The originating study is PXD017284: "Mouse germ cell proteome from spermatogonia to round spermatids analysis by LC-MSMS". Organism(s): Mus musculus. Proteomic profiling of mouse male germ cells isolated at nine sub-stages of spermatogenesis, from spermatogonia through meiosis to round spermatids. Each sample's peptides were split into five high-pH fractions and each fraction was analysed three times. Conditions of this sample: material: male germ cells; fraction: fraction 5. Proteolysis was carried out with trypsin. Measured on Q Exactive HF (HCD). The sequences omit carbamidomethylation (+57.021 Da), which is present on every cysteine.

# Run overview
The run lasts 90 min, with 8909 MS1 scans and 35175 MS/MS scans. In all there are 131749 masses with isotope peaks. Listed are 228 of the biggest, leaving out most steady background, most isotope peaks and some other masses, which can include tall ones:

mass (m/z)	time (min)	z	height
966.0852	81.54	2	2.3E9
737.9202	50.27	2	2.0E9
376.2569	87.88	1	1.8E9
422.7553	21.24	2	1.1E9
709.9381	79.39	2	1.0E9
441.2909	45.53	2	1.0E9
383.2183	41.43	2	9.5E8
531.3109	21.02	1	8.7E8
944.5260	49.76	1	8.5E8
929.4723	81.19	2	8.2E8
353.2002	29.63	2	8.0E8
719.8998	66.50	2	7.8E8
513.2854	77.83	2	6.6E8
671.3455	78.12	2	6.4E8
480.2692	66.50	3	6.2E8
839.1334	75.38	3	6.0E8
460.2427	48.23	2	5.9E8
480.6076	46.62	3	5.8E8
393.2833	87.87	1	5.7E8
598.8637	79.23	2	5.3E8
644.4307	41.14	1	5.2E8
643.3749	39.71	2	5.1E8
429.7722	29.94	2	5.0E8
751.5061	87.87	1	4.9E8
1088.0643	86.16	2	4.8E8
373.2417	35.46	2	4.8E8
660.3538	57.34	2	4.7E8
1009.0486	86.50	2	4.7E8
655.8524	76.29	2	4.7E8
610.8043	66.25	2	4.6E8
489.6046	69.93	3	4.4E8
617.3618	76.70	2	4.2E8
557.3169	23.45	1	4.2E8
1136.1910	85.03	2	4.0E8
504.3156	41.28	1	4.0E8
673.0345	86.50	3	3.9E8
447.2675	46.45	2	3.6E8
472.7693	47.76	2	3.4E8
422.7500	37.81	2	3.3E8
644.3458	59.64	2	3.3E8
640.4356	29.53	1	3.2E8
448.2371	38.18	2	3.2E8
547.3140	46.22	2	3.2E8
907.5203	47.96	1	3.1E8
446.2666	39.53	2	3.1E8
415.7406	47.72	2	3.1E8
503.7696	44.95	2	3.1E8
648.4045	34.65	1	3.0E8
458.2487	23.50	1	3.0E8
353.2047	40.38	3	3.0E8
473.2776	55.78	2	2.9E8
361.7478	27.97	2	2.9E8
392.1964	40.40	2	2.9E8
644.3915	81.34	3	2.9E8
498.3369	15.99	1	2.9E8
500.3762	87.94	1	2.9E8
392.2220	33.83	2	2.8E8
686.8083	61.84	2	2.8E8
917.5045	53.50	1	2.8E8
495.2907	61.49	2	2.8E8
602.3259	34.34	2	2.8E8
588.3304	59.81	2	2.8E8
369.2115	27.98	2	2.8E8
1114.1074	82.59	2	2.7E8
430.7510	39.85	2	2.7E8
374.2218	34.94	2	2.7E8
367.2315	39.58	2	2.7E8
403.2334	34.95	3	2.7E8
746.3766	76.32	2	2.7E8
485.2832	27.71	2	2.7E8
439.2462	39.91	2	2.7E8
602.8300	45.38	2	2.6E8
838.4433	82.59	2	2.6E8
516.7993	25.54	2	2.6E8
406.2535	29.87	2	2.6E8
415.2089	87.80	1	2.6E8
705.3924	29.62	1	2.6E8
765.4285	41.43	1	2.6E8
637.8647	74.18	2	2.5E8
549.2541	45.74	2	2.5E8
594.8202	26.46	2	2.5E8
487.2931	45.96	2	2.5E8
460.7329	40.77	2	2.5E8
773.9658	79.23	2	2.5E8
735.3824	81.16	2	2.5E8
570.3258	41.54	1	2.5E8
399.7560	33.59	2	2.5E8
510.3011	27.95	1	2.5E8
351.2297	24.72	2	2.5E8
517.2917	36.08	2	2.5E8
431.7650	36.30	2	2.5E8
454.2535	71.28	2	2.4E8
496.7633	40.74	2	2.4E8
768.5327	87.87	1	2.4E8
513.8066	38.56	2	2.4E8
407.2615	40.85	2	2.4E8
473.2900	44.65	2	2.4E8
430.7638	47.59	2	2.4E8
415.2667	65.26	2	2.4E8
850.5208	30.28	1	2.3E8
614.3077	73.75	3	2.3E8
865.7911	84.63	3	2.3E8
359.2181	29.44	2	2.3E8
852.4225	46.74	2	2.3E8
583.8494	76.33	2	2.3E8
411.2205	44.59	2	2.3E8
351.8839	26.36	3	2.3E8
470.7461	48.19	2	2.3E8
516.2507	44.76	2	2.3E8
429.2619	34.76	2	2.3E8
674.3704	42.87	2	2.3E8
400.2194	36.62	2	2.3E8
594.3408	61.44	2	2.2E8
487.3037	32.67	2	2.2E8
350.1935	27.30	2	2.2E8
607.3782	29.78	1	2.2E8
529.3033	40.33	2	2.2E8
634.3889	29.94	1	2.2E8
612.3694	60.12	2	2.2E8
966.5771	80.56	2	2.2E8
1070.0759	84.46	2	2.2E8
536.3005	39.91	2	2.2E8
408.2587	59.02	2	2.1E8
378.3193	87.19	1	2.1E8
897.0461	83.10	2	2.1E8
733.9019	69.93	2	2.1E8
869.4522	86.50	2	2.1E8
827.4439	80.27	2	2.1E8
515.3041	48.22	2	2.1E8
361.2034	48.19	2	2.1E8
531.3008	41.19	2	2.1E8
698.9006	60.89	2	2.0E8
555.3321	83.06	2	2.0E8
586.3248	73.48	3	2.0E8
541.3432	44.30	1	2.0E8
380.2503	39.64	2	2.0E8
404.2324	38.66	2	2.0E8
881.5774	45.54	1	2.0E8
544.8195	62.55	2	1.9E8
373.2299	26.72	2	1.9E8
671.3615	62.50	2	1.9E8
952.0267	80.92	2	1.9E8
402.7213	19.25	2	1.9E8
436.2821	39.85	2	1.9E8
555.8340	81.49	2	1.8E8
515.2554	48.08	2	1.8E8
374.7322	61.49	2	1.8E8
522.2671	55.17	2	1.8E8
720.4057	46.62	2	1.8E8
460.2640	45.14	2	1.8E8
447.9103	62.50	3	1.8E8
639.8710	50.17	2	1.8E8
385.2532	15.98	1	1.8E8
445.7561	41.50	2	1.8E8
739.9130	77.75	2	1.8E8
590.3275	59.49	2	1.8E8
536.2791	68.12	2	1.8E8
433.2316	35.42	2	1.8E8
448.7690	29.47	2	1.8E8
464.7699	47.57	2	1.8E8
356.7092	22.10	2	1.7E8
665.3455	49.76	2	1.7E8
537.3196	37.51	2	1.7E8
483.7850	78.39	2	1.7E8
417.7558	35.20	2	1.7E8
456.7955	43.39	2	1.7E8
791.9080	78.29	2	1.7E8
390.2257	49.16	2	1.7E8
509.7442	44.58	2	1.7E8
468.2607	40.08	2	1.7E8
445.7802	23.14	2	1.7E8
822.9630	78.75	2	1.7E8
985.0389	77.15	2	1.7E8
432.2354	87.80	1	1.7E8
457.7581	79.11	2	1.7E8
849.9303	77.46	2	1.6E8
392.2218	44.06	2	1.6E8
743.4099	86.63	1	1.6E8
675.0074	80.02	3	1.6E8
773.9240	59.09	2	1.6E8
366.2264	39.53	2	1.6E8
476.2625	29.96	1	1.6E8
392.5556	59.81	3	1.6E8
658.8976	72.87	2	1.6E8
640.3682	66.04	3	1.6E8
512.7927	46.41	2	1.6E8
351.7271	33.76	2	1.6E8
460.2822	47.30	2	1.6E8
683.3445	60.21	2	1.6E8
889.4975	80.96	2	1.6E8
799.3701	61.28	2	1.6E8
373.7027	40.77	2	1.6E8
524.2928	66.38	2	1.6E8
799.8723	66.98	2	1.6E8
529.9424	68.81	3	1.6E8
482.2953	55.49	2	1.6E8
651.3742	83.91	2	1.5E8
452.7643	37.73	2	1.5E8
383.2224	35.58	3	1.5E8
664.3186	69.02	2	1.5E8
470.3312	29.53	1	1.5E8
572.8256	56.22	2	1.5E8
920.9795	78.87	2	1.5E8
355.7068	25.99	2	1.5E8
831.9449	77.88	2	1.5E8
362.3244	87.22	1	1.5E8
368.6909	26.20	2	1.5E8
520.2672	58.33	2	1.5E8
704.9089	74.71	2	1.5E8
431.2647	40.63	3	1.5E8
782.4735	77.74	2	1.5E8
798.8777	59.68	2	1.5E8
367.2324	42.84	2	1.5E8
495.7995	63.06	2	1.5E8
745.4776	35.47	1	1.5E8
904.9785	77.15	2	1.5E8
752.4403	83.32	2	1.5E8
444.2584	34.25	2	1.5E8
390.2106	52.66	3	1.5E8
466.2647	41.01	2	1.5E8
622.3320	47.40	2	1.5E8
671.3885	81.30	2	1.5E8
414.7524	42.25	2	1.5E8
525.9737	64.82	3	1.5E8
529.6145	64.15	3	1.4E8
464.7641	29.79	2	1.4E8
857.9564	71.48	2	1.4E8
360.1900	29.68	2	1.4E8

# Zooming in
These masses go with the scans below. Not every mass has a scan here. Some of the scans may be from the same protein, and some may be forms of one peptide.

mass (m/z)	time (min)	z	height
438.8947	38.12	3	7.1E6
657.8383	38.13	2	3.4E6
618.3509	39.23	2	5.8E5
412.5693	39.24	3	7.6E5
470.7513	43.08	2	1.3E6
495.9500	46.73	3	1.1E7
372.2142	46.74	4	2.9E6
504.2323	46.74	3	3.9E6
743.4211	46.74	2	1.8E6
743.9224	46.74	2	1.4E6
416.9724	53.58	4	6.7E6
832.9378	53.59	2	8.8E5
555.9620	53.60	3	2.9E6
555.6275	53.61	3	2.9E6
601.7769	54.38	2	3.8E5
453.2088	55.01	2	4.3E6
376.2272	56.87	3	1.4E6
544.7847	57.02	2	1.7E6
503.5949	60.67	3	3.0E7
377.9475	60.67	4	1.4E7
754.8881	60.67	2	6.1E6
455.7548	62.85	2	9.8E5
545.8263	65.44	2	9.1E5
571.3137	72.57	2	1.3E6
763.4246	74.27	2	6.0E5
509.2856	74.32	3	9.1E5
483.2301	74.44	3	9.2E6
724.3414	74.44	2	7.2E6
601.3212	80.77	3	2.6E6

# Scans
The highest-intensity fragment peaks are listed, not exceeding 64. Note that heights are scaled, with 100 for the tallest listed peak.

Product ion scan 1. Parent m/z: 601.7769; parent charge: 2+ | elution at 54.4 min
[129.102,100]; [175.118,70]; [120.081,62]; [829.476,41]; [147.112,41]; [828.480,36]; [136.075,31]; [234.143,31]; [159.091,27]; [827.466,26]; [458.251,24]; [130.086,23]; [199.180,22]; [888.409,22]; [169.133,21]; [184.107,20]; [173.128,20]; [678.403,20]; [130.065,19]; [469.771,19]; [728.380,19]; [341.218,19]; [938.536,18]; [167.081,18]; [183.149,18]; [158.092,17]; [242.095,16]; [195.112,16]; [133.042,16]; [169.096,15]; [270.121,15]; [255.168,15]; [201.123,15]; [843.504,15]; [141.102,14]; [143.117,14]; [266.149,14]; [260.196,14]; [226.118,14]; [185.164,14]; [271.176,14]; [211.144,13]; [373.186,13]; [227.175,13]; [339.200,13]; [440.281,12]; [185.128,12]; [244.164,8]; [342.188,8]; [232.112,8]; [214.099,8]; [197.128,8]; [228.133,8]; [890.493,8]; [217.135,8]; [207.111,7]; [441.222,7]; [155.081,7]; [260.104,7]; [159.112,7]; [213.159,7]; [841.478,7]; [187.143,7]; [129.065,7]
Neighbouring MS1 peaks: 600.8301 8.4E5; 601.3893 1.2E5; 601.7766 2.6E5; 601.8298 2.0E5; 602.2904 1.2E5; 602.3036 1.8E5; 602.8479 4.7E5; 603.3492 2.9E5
Peaks accounted for: 175.118 y1 +R | 458.251 y3 +PW | 728.380 y6 +GNV | 888.409 y7 +C | 158.092 y1-NH3 | 441.222 y3-NH3 | 133.042 Imm-C(cam) | 159.091 Imm-W
Sequence: QWCGNVPWR
Confidence: 0.98
Alternatives: none in contention

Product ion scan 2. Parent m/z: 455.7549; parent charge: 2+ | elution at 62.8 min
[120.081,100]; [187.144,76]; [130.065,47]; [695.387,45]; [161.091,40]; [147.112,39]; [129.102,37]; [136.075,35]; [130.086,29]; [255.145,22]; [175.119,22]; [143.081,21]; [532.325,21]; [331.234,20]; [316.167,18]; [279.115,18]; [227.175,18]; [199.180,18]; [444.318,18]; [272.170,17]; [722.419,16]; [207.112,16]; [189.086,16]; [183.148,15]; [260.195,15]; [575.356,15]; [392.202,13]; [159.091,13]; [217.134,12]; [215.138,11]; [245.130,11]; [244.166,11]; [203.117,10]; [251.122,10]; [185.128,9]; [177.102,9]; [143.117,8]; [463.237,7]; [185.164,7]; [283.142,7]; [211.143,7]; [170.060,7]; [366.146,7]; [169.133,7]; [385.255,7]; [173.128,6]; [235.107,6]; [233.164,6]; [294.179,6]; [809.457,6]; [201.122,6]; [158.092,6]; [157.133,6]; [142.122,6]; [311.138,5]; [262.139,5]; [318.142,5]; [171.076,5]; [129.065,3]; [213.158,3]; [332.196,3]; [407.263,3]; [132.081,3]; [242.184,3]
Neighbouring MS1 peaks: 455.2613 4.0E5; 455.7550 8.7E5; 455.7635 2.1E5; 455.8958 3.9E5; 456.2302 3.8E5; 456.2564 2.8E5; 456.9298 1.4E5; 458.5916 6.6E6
Peaks accounted for: 147.112 y1 +K | 260.195 y2 +L | 331.234 y3 +A | 444.318 y4 +L | 575.356 y5 +M | 722.419 y6 +F | 809.457 y7 +S | 189.086 b2 +TS | 129.102 y1-H2O | 130.086 y1-NH3 | 242.184 y2-H2O | 171.076 b2-H2O | 318.142 b3-H2O | 161.091 a2 | 316.167 internal MLA | 366.146 internal SFM | 392.202 internal FML | 463.237 internal FMLA | 120.081 Imm-F
Sequence: TSFMLALK
Confidence: 0.99
Alternatives: none in contention

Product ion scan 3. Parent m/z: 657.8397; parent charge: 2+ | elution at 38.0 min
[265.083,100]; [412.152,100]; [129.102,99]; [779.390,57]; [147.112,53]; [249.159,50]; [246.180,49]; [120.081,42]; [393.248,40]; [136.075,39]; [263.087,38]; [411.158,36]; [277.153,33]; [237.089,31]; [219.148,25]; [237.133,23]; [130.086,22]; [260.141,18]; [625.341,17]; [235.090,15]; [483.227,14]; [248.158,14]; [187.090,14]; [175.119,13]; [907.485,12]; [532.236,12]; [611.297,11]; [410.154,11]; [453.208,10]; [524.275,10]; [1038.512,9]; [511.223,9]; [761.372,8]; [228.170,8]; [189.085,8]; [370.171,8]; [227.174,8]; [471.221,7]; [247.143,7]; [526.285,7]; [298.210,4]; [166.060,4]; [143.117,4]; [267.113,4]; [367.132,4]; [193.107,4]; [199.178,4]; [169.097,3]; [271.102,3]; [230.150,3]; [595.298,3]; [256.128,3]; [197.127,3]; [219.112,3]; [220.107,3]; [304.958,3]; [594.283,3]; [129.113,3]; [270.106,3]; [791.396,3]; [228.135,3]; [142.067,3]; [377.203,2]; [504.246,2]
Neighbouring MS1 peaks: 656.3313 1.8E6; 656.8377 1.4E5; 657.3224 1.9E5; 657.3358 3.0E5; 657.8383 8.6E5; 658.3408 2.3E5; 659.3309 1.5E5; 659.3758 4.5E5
Peaks accounted for: 147.112 y1 +K | 248.158 y2 +T | 377.203 y3 +E | 524.275 y4 +F | 611.297 y5 +S | 779.390 y7 +PA | 907.485 y8 +K | 1038.512 y9 +M | 277.153 b2 +LY | 791.396 b7 | 129.102 y1-H2O | 130.086 y1-NH3 | 230.150 y2-H2O | 594.283 y5-NH3 | 761.372 y7-H2O | 249.159 a2 | 256.128 internal PAS | 532.236 internal PASFE | 120.081 Imm-F | 136.075 Imm-Y
Sequence: LYMKPASFETK
Confidence: 0.99
Alternatives: none in contention

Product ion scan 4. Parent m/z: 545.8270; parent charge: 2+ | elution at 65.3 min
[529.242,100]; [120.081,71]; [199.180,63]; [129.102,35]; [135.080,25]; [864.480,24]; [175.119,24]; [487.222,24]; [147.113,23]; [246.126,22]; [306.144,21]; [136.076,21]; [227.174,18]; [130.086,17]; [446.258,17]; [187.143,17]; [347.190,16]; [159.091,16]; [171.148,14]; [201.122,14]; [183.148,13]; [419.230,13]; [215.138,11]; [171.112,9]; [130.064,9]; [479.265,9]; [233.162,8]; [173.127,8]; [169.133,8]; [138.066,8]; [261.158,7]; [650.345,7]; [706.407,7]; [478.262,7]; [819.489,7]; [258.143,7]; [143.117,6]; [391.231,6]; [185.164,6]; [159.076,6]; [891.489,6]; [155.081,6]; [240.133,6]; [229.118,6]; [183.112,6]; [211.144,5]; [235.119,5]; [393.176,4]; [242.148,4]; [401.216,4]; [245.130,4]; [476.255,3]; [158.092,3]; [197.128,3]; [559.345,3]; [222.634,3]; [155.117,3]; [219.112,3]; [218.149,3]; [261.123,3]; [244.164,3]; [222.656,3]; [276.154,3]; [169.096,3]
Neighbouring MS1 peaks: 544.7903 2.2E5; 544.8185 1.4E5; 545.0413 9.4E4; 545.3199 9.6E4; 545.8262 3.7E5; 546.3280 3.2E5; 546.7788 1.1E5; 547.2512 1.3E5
Peaks accounted for: 147.113 y1 +K | 276.154 y2 +E | 347.190 y3 +A | 446.258 y4 +V | 559.345 y5 +I | 706.407 y6 +F | 864.480 y8 +SA | 227.174 b2 +LL | 129.102 y1-H2O | 130.086 y1-NH3 | 258.143 y2-H2O | 199.180 a2 | 306.144 internal SAF | 419.230 internal LSAF | 120.081 Imm-F
Sequence: LLSAFIVAEK
Confidence: 0.99
Alternatives: none in contention

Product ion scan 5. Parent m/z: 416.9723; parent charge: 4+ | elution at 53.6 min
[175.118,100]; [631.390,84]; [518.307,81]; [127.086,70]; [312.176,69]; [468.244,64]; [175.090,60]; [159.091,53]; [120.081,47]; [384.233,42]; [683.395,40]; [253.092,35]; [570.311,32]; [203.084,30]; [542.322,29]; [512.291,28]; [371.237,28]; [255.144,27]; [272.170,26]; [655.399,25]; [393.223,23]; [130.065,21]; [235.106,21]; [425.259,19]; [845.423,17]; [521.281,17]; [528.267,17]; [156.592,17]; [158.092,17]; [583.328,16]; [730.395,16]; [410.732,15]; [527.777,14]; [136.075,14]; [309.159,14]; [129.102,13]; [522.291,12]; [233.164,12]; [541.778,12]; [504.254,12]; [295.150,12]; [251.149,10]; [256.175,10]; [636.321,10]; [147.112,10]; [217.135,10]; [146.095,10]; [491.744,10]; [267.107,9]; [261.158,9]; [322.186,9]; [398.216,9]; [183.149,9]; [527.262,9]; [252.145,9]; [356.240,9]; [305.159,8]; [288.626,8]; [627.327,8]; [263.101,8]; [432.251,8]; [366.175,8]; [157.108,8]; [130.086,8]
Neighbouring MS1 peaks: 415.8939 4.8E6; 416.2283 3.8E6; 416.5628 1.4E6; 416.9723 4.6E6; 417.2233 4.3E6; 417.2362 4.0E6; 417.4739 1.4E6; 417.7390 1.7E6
Peaks accounted for: 175.118 y1 +R | 312.176 y2 +H | 156.592 y2^2 | 425.259 y3 +L | 512.291 y4 +S | 583.328 y5 +A | 730.395 y6 +F | 845.423 y7 +D | 491.744 y8^2 +H | 256.175 b2 +RV | 384.233 b3 +Q | 570.311 b4 +W | 683.395 b5 +L | 410.732 b6^2 +H | 468.244 b7^2 +D | 541.778 b8^2 +F | 157.108 y1-H2O | 158.092 y1-NH3 | 295.150 y2-NH3 | 120.081 b2-NH3^2 | 356.240 a3 | 655.399 a5 | 235.106 internal DF-CO | 251.149 internal LH | 253.092 internal HD | 263.101 internal DF | 366.175 internal LHD | 159.091 Imm-W
Sequence: RVQWLHDFASLHR
Confidence: 0.99
Alternatives: none in contention

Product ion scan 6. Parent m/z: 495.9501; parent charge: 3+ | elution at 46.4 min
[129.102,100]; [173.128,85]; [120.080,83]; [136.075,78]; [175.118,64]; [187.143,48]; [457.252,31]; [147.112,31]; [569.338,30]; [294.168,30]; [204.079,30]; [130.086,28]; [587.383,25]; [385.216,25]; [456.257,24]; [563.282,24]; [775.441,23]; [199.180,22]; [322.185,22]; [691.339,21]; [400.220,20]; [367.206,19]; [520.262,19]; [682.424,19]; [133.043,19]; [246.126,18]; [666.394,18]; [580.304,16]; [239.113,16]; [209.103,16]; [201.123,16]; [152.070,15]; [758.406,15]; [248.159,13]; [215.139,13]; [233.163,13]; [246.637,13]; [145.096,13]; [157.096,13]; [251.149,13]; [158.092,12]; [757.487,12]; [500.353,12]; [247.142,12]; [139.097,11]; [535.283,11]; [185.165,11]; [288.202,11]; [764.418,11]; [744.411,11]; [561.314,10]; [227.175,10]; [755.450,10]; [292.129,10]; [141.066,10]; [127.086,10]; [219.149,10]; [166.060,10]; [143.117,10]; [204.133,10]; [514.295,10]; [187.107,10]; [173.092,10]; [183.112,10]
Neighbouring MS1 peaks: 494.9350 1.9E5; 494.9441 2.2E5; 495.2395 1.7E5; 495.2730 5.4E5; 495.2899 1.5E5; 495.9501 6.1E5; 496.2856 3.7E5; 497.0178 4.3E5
Peaks accounted for: 147.112 y1 +K | 248.159 y2 +T | 385.216 y3 +H | 456.257 y4 +A | 569.338 y5 +L | 682.424 y6 +L | 400.220 b4 | 563.282 b5 +Y | 691.339 b6 +Q | 129.102 y1-H2O | 130.086 y1-NH3 | 367.206 y3-H2O | 535.283 a5 | 322.185 internal LAH | 136.075 Imm-Y
Sequence: KEAAYQLLLAHTK
Confidence: 0.99
Alternatives: none in contention

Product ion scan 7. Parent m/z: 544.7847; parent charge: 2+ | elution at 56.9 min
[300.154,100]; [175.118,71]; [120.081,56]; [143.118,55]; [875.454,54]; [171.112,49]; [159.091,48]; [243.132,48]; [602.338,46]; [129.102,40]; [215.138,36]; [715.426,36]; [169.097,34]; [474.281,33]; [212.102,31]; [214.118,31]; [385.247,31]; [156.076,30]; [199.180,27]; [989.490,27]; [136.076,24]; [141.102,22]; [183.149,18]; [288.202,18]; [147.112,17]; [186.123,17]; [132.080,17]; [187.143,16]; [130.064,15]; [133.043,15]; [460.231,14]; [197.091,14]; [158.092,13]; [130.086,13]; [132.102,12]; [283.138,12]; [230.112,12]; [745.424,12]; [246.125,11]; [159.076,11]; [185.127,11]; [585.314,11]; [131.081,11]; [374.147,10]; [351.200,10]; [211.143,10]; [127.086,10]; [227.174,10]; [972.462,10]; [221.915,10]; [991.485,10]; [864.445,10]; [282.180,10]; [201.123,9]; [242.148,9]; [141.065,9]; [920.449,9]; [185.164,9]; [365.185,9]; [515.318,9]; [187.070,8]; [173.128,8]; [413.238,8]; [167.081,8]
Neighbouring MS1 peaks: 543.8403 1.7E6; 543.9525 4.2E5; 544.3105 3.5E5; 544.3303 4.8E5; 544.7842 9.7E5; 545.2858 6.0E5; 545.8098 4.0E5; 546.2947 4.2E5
Peaks accounted for: 175.118 y1 +R | 288.202 y2 +I | 474.281 y3 +W | 602.338 y4 +Q | 715.426 y5 +L | 875.454 y6 +C | 989.490 y7 +N | 214.118 b2 +VN | 374.147 b3 +C | 158.092 y1-NH3 | 585.314 y4-NH3 | 972.462 y7-NH3 | 197.091 b2-NH3 | 186.123 a2 | 133.043 Imm-C(cam) | 159.091 Imm-W
Sequence: VNCLQWIR
Confidence: 0.99
Alternatives: none in contention

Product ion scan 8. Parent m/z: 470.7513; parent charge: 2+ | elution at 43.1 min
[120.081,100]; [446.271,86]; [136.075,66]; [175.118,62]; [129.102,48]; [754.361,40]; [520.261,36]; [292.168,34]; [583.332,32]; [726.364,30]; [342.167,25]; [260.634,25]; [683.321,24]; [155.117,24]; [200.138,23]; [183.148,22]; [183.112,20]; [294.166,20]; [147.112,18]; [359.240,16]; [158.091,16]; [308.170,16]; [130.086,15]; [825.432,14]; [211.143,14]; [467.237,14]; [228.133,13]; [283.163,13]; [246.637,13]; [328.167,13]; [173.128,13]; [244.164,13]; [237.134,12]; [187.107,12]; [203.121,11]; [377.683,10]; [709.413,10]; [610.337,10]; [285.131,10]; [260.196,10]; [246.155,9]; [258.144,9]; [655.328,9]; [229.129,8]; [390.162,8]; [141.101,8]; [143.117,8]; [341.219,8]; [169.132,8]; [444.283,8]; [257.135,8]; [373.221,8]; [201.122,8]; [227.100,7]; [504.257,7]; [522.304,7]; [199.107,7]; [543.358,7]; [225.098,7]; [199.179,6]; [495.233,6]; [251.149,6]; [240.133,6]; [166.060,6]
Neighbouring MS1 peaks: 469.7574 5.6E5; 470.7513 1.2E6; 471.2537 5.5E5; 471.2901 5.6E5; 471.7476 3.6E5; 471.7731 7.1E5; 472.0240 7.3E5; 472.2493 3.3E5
Peaks accounted for: 175.118 y1 +R | 246.155 y2 +A | 359.240 y3 +L | 446.271 y4 +S | 583.332 y5 +H | 292.168 y5^2 | 495.233 b4 | 158.091 y1-NH3 | 229.129 y2-NH3 | 283.163 y5-H2O^2 | 183.112 a2 | 467.237 a4 | 120.081 Imm-F
Sequence: (-17.03)-QVFHSLAR
Confidence: 0.99
Alternatives: none in contention

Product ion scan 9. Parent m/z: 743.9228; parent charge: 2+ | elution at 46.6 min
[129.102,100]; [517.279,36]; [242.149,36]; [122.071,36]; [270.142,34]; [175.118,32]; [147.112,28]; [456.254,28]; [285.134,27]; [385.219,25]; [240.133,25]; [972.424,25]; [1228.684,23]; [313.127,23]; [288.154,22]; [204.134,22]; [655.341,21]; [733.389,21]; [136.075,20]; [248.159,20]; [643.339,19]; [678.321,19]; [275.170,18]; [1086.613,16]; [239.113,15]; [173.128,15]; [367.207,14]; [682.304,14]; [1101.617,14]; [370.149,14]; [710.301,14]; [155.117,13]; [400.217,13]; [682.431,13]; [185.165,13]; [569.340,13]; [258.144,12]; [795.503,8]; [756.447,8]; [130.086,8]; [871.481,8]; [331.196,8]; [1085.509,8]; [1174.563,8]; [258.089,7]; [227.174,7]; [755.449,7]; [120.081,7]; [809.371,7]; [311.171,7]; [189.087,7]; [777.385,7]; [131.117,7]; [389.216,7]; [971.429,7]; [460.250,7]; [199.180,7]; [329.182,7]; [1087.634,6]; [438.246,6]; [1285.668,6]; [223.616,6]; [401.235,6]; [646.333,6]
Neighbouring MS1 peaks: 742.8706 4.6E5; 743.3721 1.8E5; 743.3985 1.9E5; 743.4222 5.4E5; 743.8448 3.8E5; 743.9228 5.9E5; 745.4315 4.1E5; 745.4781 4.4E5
Peaks accounted for: 147.112 y1 +K | 248.159 y2 +T | 385.219 y3 +H | 456.254 y4 +A | 569.340 y5 +L | 682.431 y6 +L | 795.503 y7 +L | 1086.613 y9 +YQ | 1228.684 y11 +AA | 258.144 b2 +KE | 329.182 b3 +A | 400.217 b4 +A | 1101.617 b10 | 129.102 y1-H2O | 130.086 y1-NH3 | 367.207 y3-H2O | 438.246 y4-H2O | 240.133 b2-H2O | 311.171 b3-H2O | 136.075 Imm-Y
Sequence: KEAAYQLLLAHTK via the M+1 peak
Confidence: 0.99
Alternatives: none in contention

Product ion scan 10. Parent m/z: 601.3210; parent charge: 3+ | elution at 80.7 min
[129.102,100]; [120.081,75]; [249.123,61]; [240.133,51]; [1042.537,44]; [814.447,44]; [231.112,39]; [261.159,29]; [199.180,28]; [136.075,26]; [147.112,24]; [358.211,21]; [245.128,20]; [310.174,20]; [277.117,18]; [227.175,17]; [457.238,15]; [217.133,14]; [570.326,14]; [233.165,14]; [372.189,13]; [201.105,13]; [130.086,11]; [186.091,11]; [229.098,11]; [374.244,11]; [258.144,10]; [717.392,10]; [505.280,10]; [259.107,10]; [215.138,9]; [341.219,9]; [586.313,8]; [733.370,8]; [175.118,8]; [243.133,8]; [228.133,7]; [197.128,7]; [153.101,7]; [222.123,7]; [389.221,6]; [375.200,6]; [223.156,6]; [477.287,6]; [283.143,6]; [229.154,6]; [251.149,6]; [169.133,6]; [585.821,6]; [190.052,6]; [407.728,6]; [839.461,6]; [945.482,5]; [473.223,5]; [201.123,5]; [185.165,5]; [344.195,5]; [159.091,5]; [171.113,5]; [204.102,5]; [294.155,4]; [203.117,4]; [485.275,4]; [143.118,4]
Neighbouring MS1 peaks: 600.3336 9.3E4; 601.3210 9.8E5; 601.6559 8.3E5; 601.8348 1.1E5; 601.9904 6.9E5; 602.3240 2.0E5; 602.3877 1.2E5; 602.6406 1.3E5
Peaks accounted for: 147.112 y1 +K | 310.174 y2 +Y | 457.238 y3 +F | 570.326 y4 +L | 717.392 y5 +F | 814.447 y6 +P | 407.728 y6^2 | 945.482 y7 +M | 1042.537 y8 +P | 585.821 y9^2 +K | 277.117 b2 +EF | 129.102 y1-H2O | 130.086 y1-NH3 | 259.107 b2-H2O | 372.189 b3-H2O | 485.275 b4-H2O | 839.461 b7-H2O | 249.123 a2 | 199.180 internal LI-CO | 201.105 internal PM-CO | 215.138 internal IE-CO | 217.133 internal PF-CO | 227.175 internal LI | 229.098 internal PM | 233.165 internal FL-CO | 240.133 internal EK-H2O | 243.133 internal IE | 245.128 internal PF | 258.144 internal EK | 261.159 internal FL | 358.211 internal PFL | 374.244 internal FLI | 473.223 internal PMPF | 505.280 internal PFLF | 733.370 internal PMPFLF | 120.081 Imm-F | 136.075 Imm-Y
Sequence: EFLIEKPMPFLFYK
Confidence: 0.99
Alternatives: none in contention

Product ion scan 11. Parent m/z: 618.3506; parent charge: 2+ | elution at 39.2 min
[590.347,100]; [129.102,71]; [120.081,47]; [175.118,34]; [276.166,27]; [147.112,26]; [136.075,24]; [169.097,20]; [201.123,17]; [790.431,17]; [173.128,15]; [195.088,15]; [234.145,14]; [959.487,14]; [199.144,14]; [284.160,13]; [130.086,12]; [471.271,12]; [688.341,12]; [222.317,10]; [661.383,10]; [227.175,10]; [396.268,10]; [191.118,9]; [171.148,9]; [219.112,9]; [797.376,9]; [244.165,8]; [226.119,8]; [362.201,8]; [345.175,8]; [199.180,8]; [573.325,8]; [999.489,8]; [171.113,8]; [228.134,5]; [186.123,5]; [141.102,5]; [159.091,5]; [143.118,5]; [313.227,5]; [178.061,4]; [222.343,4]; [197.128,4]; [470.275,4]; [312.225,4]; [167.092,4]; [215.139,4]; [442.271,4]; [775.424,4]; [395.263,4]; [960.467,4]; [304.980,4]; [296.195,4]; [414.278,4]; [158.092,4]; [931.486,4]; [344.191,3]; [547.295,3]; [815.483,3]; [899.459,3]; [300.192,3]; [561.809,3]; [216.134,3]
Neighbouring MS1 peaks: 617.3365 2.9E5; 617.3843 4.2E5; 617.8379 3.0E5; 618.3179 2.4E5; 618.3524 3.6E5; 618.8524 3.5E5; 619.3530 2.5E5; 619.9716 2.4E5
Peaks accounted for: 147.112 y1 +K | 234.145 y2 +S | 362.201 y3 +Q | 661.383 y6 +SLV | 790.431 y7 +E | 561.809 y10^2 +GFK | 171.113 b2 +LG | 775.424 b7 | 129.102 y1-H2O | 130.086 y1-NH3 | 216.134 y2-H2O | 344.191 y3-H2O | 345.175 y3-NH3 | 143.118 a2 | 300.192 internal SLV | 120.081 Imm-F
Sequence: LGFKESLVQSK
Confidence: 0.99
Alternatives: none in contention

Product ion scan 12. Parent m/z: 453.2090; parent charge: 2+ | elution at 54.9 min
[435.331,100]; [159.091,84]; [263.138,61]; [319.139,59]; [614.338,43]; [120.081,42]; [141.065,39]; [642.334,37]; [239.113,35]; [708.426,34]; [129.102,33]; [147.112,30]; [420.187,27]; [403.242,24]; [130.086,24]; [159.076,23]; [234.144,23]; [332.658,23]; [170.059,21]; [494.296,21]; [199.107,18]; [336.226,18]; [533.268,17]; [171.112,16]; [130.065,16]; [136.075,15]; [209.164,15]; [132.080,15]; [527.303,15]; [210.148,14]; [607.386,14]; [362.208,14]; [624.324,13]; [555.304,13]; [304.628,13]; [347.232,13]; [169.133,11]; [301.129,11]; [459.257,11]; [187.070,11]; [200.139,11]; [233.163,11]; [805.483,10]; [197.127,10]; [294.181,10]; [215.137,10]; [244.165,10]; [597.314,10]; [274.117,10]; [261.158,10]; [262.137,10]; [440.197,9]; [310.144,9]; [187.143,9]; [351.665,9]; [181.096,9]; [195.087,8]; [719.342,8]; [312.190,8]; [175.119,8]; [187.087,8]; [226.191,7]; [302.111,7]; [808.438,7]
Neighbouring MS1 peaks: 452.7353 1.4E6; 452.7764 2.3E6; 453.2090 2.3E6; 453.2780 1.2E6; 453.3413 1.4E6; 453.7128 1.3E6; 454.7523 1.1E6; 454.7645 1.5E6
Peaks accounted for: 319.139 y2 +HY | 420.187 y3 +T | 533.268 y4 +L | 719.342 y5 +W | 187.070 b2 +AD | 301.129 y2-H2O | 159.076 a2 | 136.075 Imm-Y | 159.091 Imm-W
Sequence: ADWLTHY
Confidence: 0.55
Alternatives: none in contention

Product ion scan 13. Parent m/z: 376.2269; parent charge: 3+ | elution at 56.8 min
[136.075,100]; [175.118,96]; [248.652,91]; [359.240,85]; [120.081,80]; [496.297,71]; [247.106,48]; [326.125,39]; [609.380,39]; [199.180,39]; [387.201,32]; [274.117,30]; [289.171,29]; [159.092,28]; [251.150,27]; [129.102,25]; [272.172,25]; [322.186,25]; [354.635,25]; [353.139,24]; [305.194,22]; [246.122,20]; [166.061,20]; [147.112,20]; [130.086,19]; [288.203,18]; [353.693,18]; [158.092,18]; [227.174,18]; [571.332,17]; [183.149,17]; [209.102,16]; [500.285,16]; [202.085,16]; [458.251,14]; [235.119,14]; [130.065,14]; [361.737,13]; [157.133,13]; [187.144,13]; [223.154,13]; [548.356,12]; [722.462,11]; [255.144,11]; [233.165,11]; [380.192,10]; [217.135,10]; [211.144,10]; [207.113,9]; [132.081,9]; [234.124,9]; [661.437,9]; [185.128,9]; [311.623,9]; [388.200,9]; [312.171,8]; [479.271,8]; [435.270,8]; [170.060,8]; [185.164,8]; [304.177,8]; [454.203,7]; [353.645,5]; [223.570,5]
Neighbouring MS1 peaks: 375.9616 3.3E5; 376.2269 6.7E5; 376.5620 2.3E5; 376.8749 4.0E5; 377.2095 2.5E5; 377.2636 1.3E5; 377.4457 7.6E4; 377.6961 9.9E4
Peaks accounted for: 175.118 y1 +R | 288.203 y2 +L | 359.240 y3 +A | 496.297 y4 +H | 248.652 y4^2 | 609.380 y5 +L | 305.194 y5^2 | 722.462 y6 +L | 361.737 y6^2 | 158.092 y1-NH3 | 479.271 y4-NH3 | 274.117 b2-H2O | 387.201 b3-H2O | 500.285 b4-H2O | 157.133 internal AL-CO | 185.128 internal AL | 199.180 internal LL-CO | 209.102 internal HA | 223.154 internal LH-CO | 227.174 internal LL | 251.150 internal LH | 322.186 internal LHA | 435.270 internal LLHA | 136.075 Imm-Y
Sequence: QYLLLHALR
Confidence: 0.99
Alternatives: none in contention

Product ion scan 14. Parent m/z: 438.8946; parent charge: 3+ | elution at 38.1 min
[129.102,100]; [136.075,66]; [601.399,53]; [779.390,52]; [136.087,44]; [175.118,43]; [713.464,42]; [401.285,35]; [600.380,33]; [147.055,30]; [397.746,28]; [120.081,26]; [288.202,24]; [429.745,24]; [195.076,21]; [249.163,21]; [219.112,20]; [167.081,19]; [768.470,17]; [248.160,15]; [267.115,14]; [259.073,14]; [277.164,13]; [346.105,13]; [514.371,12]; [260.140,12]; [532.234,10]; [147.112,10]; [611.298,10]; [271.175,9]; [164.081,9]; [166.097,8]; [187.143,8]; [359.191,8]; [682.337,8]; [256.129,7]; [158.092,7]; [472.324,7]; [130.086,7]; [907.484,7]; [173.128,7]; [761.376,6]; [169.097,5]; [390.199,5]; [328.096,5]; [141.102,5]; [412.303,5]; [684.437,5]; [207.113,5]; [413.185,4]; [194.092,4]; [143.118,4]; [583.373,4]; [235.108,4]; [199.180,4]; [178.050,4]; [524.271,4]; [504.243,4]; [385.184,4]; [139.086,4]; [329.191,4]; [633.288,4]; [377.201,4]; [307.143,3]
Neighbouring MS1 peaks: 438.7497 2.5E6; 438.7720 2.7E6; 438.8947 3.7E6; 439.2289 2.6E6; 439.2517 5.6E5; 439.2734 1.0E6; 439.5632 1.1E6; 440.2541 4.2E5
The same neutral mass as scan 3, in a different charge state and at about the same time. Shared peaks include that scan's y1, y2, y3, y4, y5, y7 and y8.
Peaks accounted for: 147.112 y1 +K | 248.160 y2 +T | 377.201 y3 +E | 524.271 y4 +F | 611.298 y5 +S | 682.337 y6 +A | 779.390 y7 +P | 390.199 y7^2 | 907.484 y8 +K | 129.102 y1-H2O | 130.086 y1-NH3 | 359.191 y3-H2O | 761.376 y7-H2O | 256.129 internal PAS | 532.234 internal PASFE | 633.288 internal PASFET | 120.081 Imm-F | 136.075 Imm-Y
Sequence: LYMKPASFETK
Confidence: 0.99
Alternatives: none in contention

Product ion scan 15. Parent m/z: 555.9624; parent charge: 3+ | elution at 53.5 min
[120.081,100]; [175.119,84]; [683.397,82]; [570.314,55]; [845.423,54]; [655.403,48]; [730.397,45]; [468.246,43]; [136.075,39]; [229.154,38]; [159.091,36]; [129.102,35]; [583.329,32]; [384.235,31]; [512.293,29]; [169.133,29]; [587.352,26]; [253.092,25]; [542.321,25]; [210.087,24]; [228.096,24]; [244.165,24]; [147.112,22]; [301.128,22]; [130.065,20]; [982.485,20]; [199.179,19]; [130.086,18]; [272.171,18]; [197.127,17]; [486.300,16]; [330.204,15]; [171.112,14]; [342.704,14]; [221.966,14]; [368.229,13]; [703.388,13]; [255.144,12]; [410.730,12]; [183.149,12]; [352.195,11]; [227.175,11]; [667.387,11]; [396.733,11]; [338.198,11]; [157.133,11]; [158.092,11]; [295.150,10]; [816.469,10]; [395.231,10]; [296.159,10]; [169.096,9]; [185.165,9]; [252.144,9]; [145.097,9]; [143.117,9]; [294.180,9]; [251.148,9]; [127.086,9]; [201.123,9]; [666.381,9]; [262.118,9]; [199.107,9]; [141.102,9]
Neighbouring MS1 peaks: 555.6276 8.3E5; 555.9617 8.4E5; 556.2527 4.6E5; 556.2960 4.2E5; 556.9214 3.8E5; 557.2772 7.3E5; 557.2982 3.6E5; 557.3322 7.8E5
Peaks accounted for: 175.119 y1 +R | 512.293 y4 +SLH | 583.329 y5 +A | 730.397 y6 +F | 845.423 y7 +D | 982.485 y8 +H | 384.235 b3 +RVQ | 570.314 b4 +W | 683.397 b5 +L | 410.730 b6^2 +H | 468.246 b7^2 +D | 158.092 y1-NH3 | 295.150 y2-NH3 | 120.081 b2-NH3^2 | 542.321 a4 | 655.403 a5 | 201.123 internal SL | 251.148 internal LH | 253.092 internal HD | 159.091 Imm-W
Sequence: RVQWLHDFASLHR via the M+1 peak
Confidence: 0.99
Alternatives: none in contention

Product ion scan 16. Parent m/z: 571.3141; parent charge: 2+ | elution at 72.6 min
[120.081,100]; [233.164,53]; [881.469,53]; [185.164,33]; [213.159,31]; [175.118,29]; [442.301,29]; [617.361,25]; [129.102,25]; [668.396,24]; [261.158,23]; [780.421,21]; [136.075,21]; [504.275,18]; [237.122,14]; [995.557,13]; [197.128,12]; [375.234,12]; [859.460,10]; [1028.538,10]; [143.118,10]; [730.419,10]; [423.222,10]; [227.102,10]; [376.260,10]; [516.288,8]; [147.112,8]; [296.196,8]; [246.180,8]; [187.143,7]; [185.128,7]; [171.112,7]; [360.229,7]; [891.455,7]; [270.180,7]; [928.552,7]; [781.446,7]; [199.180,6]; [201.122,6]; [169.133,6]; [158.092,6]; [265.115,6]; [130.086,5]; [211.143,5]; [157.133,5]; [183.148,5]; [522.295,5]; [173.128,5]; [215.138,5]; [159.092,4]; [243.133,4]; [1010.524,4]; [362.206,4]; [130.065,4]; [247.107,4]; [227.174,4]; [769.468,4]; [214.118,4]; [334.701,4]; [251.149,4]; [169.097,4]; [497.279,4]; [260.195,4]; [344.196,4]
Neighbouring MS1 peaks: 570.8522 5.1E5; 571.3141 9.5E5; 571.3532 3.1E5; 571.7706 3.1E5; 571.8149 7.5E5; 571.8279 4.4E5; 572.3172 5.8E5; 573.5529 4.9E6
Peaks accounted for: 175.118 y1 +R | 375.234 y3 +SL | 504.275 y4 +E | 617.361 y5 +L | 780.421 y6 +Y | 881.469 y7 +T | 1028.538 y8 +F | 261.158 b2 +LF | 362.206 b3 +T | 158.092 y1-NH3 | 1010.524 y8-H2O | 344.196 b3-H2O | 233.164 a2 | 173.128 internal SL-CO | 201.122 internal SL | 215.138 internal LE-CO | 237.122 internal TY-CO | 243.133 internal LE | 247.107 internal TY-H2O | 265.115 internal TY | 120.081 Imm-F | 136.075 Imm-Y
Sequence: LFTYLESLR
Confidence: 0.99
Alternatives: none in contention
Probable second peptide in the scan: VLFLPEPVVK [z=2] - 147.112 y1 | 213.159 b2 | 246.180 y2 | 360.229 b3 | 442.301 y4 | 668.396 y6 | 928.552 y8

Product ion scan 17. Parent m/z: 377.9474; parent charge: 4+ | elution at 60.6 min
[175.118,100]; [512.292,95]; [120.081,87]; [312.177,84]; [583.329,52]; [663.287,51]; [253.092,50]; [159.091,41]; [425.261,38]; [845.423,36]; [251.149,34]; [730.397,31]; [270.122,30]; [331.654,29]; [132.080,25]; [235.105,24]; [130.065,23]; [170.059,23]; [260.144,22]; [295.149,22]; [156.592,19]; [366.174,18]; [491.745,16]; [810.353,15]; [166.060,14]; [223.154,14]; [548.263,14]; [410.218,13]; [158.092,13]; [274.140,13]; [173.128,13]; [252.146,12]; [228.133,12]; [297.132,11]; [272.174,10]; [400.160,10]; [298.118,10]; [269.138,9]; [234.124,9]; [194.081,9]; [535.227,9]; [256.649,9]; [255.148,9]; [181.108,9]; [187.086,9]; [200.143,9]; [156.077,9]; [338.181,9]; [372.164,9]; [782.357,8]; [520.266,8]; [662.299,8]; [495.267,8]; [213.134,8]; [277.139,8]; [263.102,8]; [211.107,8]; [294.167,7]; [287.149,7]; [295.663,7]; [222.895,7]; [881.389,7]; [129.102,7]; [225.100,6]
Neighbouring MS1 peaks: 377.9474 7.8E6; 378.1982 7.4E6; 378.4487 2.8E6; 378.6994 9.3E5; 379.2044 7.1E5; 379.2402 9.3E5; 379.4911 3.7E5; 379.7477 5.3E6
Relative to scan 5, the neutral mass is about 156.10 Da lighter. Shared peaks include that scan's y2, y2^2, y3, y4, y5, y6, y7 and y8^2. Shifted by that mass: scan 5's b3 to 228.133 (b2 here).
Peaks accounted for: 175.118 y1 +R | 312.177 y2 +H | 156.592 y2^2 | 425.261 y3 +L | 213.134 y3^2 | 512.292 y4 +S | 256.649 y4^2 | 583.329 y5 +A | 730.397 y6 +F | 845.423 y7 +D | 491.745 y8^2 +H | 228.133 b2 +VQ | 158.092 y1-NH3 | 294.167 y2-H2O | 295.149 y2-NH3 | 495.267 y4-NH3 | 211.107 b2-NH3 | 223.154 internal LH-CO | 225.100 internal HD-CO | 235.105 internal DF-CO | 251.149 internal LH | 253.092 internal HD | 263.102 internal DF | 338.181 internal SLH | 366.174 internal LHD | 400.160 internal HDF | 120.081 Imm-F | 159.091 Imm-W
Sequence: VQWLHDFASLHR
Confidence: 0.99
Alternatives: none in contention

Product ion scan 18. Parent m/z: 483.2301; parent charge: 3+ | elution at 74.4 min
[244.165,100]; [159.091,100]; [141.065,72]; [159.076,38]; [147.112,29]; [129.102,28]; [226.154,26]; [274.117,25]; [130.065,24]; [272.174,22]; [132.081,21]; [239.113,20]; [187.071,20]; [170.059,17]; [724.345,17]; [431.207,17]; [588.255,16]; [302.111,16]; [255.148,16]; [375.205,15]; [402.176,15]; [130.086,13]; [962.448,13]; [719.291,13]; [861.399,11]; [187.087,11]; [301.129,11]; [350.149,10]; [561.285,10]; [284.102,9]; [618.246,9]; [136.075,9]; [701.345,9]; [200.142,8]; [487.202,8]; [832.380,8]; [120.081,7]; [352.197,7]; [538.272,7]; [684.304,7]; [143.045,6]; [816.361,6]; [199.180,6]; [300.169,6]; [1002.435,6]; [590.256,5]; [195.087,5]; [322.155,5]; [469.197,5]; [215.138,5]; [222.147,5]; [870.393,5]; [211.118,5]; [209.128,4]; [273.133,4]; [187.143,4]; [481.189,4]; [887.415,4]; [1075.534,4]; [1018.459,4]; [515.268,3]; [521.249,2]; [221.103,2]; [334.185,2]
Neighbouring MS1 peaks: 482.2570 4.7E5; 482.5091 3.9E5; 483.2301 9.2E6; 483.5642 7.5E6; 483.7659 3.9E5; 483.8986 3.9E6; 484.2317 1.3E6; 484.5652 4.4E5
Peaks accounted for: 147.112 y1 +K | 244.165 y2 +P | 375.205 y3 +M | 561.285 y4 +W | 861.399 y6 +HY | 431.207 y6^2 | 962.448 y7 +T | 1075.534 y8 +L | 538.272 y8^2 | 187.071 b2 +AD | 724.345 b6 | 129.102 y1-H2O | 130.086 y1-NH3 | 226.154 y2-H2O | 159.076 a2 | 187.143 internal LT-CO | 211.118 internal TH-CO | 215.138 internal LT | 221.103 internal TH-H2O | 239.113 internal TH | 272.174 internal WL-CO | 273.133 internal HY-CO | 274.117 internal DW-CO | 300.169 internal WL | 301.129 internal HY | 302.111 internal DW | 322.155 internal YW-CO | 334.185 internal LTH-H2O | 350.149 internal YW | 352.197 internal LTH | 402.176 internal THY | 481.189 internal YWM | 588.255 internal THYW | 618.246 internal HYWM | 136.075 Imm-Y | 159.091 Imm-W
Sequence: ADWLTHYWMPK
Confidence: 0.99
Alternatives: none in contention

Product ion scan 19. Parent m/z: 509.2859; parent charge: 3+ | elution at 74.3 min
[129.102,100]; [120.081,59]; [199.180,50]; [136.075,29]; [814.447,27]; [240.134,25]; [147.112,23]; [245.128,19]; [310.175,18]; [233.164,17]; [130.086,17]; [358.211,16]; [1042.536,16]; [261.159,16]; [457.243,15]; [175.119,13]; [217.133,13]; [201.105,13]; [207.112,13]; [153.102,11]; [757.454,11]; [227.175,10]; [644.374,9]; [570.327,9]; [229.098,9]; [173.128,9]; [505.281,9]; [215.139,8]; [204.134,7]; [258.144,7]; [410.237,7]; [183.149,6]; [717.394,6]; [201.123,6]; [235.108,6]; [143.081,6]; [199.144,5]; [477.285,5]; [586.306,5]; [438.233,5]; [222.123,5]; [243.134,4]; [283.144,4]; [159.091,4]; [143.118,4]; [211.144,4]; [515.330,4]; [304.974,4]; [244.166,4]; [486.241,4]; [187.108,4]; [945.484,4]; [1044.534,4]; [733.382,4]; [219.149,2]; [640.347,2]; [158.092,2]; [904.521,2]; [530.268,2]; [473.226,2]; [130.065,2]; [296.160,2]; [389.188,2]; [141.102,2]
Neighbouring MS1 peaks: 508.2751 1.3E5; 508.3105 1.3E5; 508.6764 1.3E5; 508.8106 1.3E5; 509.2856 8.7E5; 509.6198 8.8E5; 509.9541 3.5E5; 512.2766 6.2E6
Compared with scan 10, this peptide measures about 276.11 Da lighter. The peaks in common include scan 10's y1, y2, y3, y4, y5, y6, y7 and y8.
Peaks accounted for: 147.112 y1 +K | 310.175 y2 +Y | 457.243 y3 +F | 570.327 y4 +L | 717.394 y5 +F | 814.447 y6 +P | 945.484 y7 +M | 1042.536 y8 +P | 227.175 b2 +LI | 129.102 y1-H2O | 130.086 y1-NH3 | 199.180 a2 | 358.211 internal PFL | 505.281 internal PFLF | 586.306 internal PMPFL | 120.081 Imm-F | 136.075 Imm-Y
Sequence: LIEKPMPFLFYK
Confidence: 0.99
Alternatives: none in contention

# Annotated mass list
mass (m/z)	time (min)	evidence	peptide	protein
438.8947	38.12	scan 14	LYMKPASFETK	Elp2
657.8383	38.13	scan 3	LYMKPASFETK	Elp2
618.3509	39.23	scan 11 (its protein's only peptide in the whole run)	LGFKESLVQSK	Fam210b (rests on one peptide)
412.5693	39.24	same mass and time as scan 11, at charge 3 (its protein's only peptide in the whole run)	LGFKESLVQSK	Fam210b (rests on one peptide)
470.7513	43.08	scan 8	(-17.03)-QVFHSLAR	Cand2
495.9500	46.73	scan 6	KEAAYQLLLAHTK	Tex13b
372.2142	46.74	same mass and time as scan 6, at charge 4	KEAAYQLLLAHTK	Tex13b
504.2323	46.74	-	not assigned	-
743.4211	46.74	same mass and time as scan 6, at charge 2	KEAAYQLLLAHTK	Tex13b
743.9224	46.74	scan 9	KEAAYQLLLAHTK via the M+1 peak	Tex13b
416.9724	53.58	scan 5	RVQWLHDFASLHR	Tex13b
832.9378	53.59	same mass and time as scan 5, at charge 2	RVQWLHDFASLHR	Tex13b
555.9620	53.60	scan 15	RVQWLHDFASLHR via the M+1 peak	Tex13b
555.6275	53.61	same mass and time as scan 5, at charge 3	RVQWLHDFASLHR	Tex13b
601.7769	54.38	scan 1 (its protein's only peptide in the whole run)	QWCGNVPWR	Ttf2 (rests on one peptide)
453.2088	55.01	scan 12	ADWLTHY (uncertain)	Asns, if the peptide is right
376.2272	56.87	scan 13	QYLLLHALR	Cand2
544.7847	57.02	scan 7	VNCLQWIR	Elp2
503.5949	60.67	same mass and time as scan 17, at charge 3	VQWLHDFASLHR	Tex13b
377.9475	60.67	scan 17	VQWLHDFASLHR	Tex13b
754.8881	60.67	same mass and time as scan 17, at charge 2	VQWLHDFASLHR	Tex13b
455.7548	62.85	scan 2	TSFMLALK	Diaph3
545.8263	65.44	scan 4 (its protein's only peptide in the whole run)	LLSAFIVAEK	Cenpl (rests on one peptide)
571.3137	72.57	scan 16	LFTYLESLR	Diaph3
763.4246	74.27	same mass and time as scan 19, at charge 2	LIEKPMPFLFYK	Ly6k
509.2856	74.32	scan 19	LIEKPMPFLFYK	Ly6k
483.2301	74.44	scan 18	ADWLTHYWMPK	Asns
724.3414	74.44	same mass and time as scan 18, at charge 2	ADWLTHYWMPK	Asns
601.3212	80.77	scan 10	EFLIEKPMPFLFYK	Ly6k

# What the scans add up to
- Scans 2 and 16: 2 peptides of Protein diaphanous homolog 3 (Diaph3, Q9Z207). These scans cover residues 171-179 and 985-992 of its 1171 residues.
- Scans 3, 7 and 14: 2 peptides of Elongator complex protein 2 (Elp2, Q91WG4). These scans cover residues 61-68 and 238-248 of its 831 residues.
- Scans 5, 6, 9, 15 and 17: 3 peptides of Testis expressed 13B (Tex13b, Q99MW5). These scans cover residues 87-99 and 121-133 of its 186 residues.
- Scans 8 and 13: 2 peptides of Cullin-associated NEDD8-dissociated protein 2 (Cand2, Q6ZQ73). These scans cover residues 798-805 and 910-918 of its 1235 residues.
- Scans 10 and 19: 2 peptides of Lymphocyte antigen 6K (Ly6k, Q9CWP4). These scans cover residues 87-100 of its 154 residues.